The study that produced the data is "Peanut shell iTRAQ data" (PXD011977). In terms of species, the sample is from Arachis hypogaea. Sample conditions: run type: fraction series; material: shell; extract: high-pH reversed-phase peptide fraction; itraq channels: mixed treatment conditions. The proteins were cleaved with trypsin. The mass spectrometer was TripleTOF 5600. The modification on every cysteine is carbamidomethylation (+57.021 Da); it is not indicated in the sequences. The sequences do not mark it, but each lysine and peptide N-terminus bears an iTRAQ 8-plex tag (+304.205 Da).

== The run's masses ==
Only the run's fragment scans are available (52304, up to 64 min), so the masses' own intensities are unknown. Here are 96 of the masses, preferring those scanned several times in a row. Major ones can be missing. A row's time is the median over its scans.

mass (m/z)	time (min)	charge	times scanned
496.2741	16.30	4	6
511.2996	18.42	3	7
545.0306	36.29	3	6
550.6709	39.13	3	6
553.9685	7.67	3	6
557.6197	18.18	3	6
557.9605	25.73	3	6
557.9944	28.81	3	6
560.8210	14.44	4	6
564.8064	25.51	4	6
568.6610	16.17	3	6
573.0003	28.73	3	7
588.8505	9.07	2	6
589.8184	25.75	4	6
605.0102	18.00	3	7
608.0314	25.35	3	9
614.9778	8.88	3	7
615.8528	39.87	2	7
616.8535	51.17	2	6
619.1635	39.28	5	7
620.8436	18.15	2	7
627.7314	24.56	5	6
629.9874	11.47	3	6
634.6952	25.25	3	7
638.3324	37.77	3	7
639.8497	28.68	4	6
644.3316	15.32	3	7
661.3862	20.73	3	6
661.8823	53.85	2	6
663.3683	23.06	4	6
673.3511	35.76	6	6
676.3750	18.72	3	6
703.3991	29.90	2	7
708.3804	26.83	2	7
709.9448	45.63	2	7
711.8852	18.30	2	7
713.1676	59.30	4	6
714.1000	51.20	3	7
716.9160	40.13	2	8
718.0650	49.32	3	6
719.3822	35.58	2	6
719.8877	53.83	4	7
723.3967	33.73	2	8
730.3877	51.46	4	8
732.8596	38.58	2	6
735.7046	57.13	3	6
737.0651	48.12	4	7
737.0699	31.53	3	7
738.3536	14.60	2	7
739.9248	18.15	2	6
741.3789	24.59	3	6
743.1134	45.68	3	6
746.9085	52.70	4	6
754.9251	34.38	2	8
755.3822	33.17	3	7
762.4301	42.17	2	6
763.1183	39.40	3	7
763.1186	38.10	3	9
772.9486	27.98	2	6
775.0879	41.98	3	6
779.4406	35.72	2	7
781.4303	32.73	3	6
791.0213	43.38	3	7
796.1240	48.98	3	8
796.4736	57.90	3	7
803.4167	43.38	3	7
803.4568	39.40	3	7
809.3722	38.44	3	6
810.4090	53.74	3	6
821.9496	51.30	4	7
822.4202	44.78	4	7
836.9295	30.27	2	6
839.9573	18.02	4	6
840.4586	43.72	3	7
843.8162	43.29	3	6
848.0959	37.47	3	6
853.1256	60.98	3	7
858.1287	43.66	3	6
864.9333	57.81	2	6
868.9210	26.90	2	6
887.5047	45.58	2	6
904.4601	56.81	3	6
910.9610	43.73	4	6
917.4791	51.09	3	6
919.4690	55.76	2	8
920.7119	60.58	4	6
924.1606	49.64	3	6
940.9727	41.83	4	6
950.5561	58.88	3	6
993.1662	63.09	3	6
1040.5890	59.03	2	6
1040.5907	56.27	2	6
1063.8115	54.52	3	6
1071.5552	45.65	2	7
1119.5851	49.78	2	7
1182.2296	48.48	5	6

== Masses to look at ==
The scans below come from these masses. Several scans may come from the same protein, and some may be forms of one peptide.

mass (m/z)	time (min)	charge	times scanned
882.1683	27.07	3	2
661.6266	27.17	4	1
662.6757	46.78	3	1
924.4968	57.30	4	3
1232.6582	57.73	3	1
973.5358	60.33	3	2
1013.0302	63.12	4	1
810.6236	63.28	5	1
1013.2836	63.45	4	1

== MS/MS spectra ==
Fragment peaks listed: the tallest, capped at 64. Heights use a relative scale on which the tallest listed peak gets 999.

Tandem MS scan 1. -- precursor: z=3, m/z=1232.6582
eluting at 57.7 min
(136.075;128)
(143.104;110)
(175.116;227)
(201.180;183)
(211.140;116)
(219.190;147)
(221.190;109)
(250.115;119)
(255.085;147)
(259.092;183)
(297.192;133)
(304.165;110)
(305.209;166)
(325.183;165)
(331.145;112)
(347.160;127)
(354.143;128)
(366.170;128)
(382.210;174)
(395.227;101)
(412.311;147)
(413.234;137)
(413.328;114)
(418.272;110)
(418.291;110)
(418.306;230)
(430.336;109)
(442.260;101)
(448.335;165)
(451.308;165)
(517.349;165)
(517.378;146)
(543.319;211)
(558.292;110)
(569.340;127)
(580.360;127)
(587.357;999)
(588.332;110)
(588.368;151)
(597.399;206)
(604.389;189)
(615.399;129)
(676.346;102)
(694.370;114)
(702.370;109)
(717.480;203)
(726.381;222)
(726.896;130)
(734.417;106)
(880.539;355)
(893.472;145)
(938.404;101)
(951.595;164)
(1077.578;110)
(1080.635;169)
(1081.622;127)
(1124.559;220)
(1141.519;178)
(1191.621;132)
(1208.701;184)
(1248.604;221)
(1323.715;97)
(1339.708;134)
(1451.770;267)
Labelled peaks: y5 587.357, b5 880.539, b10 1451.770, y1 175.116, y12 1248.604, b4 717.480, b3 604.389, b8 1208.701, b7 1080.635, b6 951.595, y11 1191.621, imm. Y 136.075, y5-H2O 569.340, b1 418.291, y6 702.370
Putative peptide: IVSLYAEQNELQFAVPGGLIGVGTTMDPTLTR via the M+1 peak, 0.85

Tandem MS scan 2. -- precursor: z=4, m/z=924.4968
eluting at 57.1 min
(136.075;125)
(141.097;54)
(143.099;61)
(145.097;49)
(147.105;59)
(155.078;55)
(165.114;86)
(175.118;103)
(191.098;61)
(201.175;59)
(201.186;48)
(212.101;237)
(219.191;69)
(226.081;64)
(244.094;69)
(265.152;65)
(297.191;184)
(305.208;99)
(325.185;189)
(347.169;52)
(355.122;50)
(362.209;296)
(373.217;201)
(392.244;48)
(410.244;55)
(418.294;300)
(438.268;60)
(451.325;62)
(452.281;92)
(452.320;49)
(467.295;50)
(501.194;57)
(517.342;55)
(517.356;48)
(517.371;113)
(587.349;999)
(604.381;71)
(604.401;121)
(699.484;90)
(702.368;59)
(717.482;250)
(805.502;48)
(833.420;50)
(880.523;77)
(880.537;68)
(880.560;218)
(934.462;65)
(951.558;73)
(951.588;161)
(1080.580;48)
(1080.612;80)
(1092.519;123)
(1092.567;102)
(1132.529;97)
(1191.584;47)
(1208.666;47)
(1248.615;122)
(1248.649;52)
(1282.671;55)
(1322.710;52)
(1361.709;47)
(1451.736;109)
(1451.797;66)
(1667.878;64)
Labelled peaks: y5 587.349, b1 418.294, b4 717.482, internal-PGG 212.101, internal-AVPG 325.185, b6 951.588, imm. Y 136.075, y10 1092.519, y12 1248.615, b3 604.401, b2 517.371, y1 175.118, b4-H2O 699.484, b7 1080.612, internal-NE 244.094, b5 880.537, b10 1451.797, y8 934.462, internal-NE-H2O 226.081, y17-H2O 1667.878, internal-PGGLI 438.268, y6 702.368, internal-EQNE 501.194, b9 1322.710, internal-QFA 347.169, y7 833.420, b8 1208.666, y11 1191.584, y13 1361.709
Putative peptide: IVSLYAEQNELQFAVPGGLIGVGTTMDPTLTR, 0.99

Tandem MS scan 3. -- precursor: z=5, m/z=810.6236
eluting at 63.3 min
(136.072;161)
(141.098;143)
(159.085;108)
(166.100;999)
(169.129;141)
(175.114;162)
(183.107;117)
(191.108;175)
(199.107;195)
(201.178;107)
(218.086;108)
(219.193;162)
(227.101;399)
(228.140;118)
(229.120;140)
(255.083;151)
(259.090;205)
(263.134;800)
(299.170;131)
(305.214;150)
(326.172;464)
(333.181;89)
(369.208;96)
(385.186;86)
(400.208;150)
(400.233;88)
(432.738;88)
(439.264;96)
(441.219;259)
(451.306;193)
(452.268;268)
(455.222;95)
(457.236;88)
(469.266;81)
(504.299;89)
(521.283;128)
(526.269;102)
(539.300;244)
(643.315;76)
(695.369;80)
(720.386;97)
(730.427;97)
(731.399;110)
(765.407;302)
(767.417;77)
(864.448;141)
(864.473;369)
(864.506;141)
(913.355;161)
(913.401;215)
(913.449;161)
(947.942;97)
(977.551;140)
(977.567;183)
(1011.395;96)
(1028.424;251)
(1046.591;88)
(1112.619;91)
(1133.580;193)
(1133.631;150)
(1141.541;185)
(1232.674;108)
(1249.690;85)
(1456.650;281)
Labelled peaks: b5 864.473, b4 765.407, y3 441.219, y7 913.401, b6 977.567, intact tag 305.214, b9-H2O 1232.674, b7-H2O 1046.591
Putative peptide: FSPEVISSVQVAAQVLPVPEVISDILNGNWDHER, 0.60

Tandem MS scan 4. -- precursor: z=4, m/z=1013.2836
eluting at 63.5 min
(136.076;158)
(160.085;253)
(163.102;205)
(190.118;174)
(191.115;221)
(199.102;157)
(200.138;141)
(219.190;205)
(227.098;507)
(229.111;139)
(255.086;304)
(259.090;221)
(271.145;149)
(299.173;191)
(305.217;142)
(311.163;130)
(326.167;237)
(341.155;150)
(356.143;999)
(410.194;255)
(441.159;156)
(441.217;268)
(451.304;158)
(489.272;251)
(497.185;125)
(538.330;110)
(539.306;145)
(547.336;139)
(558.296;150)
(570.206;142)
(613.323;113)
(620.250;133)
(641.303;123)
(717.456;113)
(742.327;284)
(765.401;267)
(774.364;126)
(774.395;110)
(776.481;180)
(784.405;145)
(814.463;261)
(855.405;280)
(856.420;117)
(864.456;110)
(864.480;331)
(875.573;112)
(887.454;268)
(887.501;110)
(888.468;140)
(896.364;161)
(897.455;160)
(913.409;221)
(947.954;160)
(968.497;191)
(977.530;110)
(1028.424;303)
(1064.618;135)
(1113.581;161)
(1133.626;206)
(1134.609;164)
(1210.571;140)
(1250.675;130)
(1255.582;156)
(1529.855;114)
Labelled peaks: b5 864.480, y8 1028.424, y5 742.327, y3 441.217, b4 765.401, b8-H2O 1133.626, y7-NH3 896.364, y16^2 947.954, b2 539.306, b9 1250.675
Putative peptide: FSPEVISSVQVAAQVLPVPEVISDILN(+0.98)GNWDHER, 0.35 / FSPEVISSVQVAAQVLPVPEVISDILNGN(+0.98)WDHER, 0.20

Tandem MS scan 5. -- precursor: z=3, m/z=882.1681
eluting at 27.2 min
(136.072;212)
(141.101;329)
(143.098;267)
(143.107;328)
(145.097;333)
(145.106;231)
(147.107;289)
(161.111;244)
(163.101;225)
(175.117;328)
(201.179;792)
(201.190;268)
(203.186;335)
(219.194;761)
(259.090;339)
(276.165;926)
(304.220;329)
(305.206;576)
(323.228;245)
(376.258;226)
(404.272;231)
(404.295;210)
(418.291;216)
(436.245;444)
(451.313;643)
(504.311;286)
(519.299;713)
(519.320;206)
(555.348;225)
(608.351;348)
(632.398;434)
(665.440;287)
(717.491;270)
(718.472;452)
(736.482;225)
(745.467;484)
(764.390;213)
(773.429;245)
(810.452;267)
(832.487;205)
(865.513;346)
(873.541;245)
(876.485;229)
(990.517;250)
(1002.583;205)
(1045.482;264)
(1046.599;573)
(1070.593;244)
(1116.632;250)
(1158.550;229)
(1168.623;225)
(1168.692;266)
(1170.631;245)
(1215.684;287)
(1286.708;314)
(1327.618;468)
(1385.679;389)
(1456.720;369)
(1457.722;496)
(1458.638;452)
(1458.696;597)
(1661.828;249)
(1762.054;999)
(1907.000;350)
Labelled peaks: b2 519.299, y1 451.313, b4 745.467, y4-H2O 718.472, b3 632.398, y5 865.513, b9 1286.708, y3 665.440, b8 1215.684, b7 1116.632, b5 873.541, b1 404.272, y4 736.482, b6 1002.583
Putative peptide: VDLIQENVAINQHEAITK via the M+1 peak, 0.75 / VDLIQENVAIN(+0.98)QHEAITK, 0.20 / VDLIQENVAINQ(+0.98)HEAITK, 0.05
A deamidated peptide is hard to tell from a heavier isotope of the unmodified one.

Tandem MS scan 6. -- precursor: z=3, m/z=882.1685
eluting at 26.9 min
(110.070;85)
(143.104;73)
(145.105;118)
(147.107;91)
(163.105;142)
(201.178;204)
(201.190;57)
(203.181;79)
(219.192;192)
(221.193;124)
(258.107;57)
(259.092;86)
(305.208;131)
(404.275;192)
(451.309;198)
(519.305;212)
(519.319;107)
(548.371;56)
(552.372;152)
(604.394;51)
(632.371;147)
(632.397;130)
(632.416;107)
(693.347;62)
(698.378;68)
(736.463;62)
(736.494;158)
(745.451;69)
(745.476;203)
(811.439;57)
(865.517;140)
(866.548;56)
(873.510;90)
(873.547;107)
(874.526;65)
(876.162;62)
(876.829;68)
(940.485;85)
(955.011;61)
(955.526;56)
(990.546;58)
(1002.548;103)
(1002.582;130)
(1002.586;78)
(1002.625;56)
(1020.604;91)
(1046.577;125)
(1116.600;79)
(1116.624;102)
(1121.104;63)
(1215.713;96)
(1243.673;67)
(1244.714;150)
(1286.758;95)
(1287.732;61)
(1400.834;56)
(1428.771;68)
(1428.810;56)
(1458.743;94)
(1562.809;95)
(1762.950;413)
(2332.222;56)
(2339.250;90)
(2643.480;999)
Labelled peaks: b2 519.305, b4 745.476, b1 404.275, y4 736.494, y2 552.372, y8 1244.714, y5 865.517, b6 1002.582, b3 632.397, b16^2 1046.577, b5 873.547, b7 1116.624, imm. H 110.070, y6 1002.586, precursor-NH3^3 876.162, y10 1428.810, a3 604.394
Putative peptide: VDLIQENVAINQHEAITK via the M+1 peak, 0.98

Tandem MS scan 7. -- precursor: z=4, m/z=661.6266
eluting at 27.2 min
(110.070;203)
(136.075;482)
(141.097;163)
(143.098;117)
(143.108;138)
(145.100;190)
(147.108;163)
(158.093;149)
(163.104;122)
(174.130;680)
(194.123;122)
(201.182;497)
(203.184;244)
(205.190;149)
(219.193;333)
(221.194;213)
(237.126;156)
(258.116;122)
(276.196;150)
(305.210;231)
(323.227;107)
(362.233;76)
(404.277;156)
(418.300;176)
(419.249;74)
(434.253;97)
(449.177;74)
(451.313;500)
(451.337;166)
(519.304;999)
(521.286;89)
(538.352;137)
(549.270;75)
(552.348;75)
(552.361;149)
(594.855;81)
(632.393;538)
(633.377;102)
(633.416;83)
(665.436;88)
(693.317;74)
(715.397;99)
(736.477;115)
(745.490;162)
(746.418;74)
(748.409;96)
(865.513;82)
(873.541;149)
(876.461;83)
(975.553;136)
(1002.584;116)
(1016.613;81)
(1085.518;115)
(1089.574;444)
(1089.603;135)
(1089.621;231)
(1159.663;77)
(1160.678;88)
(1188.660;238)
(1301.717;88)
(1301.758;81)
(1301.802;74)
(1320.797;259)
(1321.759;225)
Labelled peaks: b2 519.304, b3 632.393, y1 451.313, intact tag 305.210, imm. H 110.070, b4 745.490, b1 404.277, b5 873.541, y2 552.361, b6 1002.584, y4 736.477, y3 665.436, y5 865.513
Putative peptide: VDLIQENVAINQHEAITK, 0.99

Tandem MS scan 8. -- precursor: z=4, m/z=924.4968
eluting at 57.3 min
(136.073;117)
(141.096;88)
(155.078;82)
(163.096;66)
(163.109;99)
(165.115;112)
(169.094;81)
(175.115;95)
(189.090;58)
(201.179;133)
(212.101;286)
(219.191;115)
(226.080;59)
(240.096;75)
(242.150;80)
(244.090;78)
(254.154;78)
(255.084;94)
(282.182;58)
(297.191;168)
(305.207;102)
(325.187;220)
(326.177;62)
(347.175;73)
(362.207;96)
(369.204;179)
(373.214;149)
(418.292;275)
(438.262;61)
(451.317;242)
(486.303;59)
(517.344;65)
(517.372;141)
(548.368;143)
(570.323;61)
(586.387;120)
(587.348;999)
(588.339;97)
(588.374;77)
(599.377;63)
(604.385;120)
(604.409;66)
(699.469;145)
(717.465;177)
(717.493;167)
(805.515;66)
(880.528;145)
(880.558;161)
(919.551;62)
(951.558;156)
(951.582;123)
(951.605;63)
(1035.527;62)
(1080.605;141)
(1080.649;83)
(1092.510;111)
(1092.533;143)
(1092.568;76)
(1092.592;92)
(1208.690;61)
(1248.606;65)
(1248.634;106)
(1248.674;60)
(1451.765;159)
Same precursor as scan 2 and at about the same time. The peaks in common include scan 2's b4, b5, b6, b7, b8, y5, y10 and y12.
Labelled peaks: y5 587.348, b1 418.292, internal-AVPG 325.187, b4 717.493, b5 880.558, b10 1451.765, b4-H2O 699.469, y10 1092.533, b2 517.372, b7 1080.605, b6 951.582, b3-H2O 586.387, imm. Y 136.073, y12 1248.634, internal-QFA 347.175, y9 1035.527, b8 1208.690, y5-NH3 570.323
Putative peptide: IVSLYAEQNELQFAVPGGLIGVGTTMDPTLTR, 0.90

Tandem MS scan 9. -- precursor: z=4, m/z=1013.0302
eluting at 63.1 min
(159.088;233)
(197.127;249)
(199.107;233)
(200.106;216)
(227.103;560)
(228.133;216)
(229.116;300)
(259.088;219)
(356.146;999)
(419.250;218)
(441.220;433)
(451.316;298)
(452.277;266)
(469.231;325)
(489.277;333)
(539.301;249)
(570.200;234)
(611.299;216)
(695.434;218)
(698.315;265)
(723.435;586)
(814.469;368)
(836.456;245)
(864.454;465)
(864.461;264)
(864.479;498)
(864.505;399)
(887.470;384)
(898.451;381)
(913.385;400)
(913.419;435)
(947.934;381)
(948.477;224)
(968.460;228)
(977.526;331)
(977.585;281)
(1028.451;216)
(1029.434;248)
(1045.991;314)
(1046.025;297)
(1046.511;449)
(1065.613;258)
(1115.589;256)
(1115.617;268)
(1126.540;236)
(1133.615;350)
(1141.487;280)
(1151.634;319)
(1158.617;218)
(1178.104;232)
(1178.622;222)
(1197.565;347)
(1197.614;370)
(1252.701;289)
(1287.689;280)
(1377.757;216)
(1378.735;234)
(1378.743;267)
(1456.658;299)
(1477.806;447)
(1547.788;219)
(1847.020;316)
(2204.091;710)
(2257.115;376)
Labelled peaks: b5 864.479, b11 1477.806, y3 441.220, y7 913.385, b8-H2O 1133.615, b8 1151.634, b15 1847.020, b10 1378.743, b1 452.277
Putative peptide: FSPEVISSVQVAAQVLPVPEVISDILNGNWDHER, 0.60

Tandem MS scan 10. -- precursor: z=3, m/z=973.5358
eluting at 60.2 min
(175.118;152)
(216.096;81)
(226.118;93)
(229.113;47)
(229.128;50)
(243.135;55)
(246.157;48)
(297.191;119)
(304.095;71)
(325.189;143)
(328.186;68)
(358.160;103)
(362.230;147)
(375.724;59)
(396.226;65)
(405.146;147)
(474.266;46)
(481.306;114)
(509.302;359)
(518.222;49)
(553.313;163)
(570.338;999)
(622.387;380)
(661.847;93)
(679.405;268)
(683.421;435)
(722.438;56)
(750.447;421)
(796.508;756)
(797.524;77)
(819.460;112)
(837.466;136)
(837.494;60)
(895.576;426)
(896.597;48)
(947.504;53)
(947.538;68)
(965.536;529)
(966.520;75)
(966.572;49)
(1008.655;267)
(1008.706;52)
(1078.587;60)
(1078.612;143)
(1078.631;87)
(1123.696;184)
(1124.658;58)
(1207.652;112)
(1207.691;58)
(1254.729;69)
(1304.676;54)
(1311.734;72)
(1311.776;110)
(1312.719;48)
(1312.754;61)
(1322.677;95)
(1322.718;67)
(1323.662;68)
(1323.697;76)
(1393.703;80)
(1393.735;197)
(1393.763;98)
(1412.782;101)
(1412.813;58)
Labelled peaks: y6 570.338, y8 796.508, b7 965.536, y7 683.421, y9 895.576, b5 750.447, b3 622.387, b2 509.302, b4 679.405, y10 1008.655, b11 1393.735, y11 1123.696, y6-NH3 553.313, y1 175.118, internal-TGMD 405.146, b1 362.230, internal-PAGV 325.189, b8 1078.612, b6 837.466, a2 481.306, b6-H2O 819.460, b9 1207.652, internal-LED 358.160, y14 1412.782, b10 1322.677, internal-PAG 226.118, internal-SQ 216.096, y13 1311.734, internal-GMD 304.095, y12 1254.729, b7-H2O 947.538, internal-DLV 328.186, internal-PAGVA 396.226, internal-LE 243.135, b10-H2O 1304.676, y2-NH3 229.128, y2 246.157
Putative peptide: GFLGASQLEDALTGMDLVIIPAGVAR, 0.99

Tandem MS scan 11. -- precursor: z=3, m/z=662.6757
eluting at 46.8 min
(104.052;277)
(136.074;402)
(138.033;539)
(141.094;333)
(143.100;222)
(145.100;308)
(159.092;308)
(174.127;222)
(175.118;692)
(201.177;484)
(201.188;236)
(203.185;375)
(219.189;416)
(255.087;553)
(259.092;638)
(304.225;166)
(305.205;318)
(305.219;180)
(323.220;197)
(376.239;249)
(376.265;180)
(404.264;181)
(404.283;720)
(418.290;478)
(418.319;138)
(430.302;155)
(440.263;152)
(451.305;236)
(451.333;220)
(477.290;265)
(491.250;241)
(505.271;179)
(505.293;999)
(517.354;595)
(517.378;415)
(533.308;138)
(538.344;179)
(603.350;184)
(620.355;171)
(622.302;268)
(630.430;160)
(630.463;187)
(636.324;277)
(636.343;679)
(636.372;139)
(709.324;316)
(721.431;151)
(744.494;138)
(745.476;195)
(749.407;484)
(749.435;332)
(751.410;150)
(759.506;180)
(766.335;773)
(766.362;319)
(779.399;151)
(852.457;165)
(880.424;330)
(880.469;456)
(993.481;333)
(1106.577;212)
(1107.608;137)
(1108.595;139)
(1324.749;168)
Labelled peaks: b2 505.293, y1 175.118, b4 749.407, b5 880.469, y10 993.481, y8 766.362, y7 709.324, imm. M 104.052, b3 636.324, y6 622.302, a2 477.290, y5 491.250, y11 1106.577
Putative peptide: AEMLMLNIGSMSTGAR, 0.99

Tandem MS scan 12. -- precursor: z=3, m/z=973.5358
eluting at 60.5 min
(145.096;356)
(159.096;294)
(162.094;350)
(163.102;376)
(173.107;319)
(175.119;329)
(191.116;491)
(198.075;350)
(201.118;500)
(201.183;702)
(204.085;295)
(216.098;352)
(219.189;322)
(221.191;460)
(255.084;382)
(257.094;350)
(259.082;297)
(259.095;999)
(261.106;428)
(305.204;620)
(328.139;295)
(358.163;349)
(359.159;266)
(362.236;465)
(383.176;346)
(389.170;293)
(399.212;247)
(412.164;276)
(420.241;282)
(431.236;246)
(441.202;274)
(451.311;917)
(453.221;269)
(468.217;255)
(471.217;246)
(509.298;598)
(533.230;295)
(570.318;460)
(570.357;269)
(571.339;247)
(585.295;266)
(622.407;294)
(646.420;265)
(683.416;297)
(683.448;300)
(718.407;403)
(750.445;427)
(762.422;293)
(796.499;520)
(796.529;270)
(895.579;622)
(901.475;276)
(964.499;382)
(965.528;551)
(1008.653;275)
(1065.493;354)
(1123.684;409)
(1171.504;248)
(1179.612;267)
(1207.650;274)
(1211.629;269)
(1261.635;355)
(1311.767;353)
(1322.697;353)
Same precursor as scan 10 and at about the same time. The peaks in common include that scan's b9, b10, y1, y7, y8, y9, y10 and y11.
Labelled peaks: y9 895.579, b2 509.298, b7 965.528, y8 796.499, b1 362.236, b5 750.445, y11 1123.684, y13 1311.767, b10 1322.697, internal-GAS 216.098, internal-LED 358.163, y1 175.119, y7 683.416, y10 1008.653, b9 1207.650
Putative peptide: GFLGASQLEDALTGMDLVIIPAGVAR, 0.99

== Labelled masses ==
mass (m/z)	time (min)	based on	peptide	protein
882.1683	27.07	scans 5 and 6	VDLIQENVAINQHEAITK via the M+1 peak	protein-synthesizing GTPase (A0A445DP66)
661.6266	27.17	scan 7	VDLIQENVAINQHEAITK	protein-synthesizing GTPase (A0A445DP66)
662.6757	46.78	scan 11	AEMLMLNIGSMSTGAR	a variant or close relative of protein-synthesizing GTPase (A0A445DP66)
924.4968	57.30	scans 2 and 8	IVSLYAEQNELQFAVPGGLIGVGTTMDPTLTR	protein-synthesizing GTPase (A0A445DP66)
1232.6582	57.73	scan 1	IVSLYAEQNELQFAVPGGLIGVGTTMDPTLTR via the M+1 peak	protein-synthesizing GTPase (A0A445DP66)
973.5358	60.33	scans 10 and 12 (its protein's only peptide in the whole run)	GFLGASQLEDALTGMDLVIIPAGVAR	Malate dehydrogenase (A0A444ZAV9) (rests on one peptide)
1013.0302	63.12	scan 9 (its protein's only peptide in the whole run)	FSPEVISSVQVAAQVLPVPEVISDILNGNWDHER (uncertain)	phosphomevalonate kinase (A0A445CAU7), if the peptide is right (rests on one peptide)
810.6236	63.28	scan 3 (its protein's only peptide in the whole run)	FSPEVISSVQVAAQVLPVPEVISDILNGNWDHER (uncertain)	phosphomevalonate kinase (A0A445CAU7), if the peptide is right (rests on one peptide)
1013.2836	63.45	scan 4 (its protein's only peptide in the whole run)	FSPEVISSVQVAAQVLPVPEVISDILN(+0.98)GNWDHER (only a guess)	phosphomevalonate kinase (A0A445CAU7), if the peptide is right (rests on one peptide)

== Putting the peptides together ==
- Scans 1, 2, 5, 6, 7, 8 and 11: 3 peptides of protein-synthesizing GTPase (Ahy_A03g010985, A0A445DP66) or of its close relatives.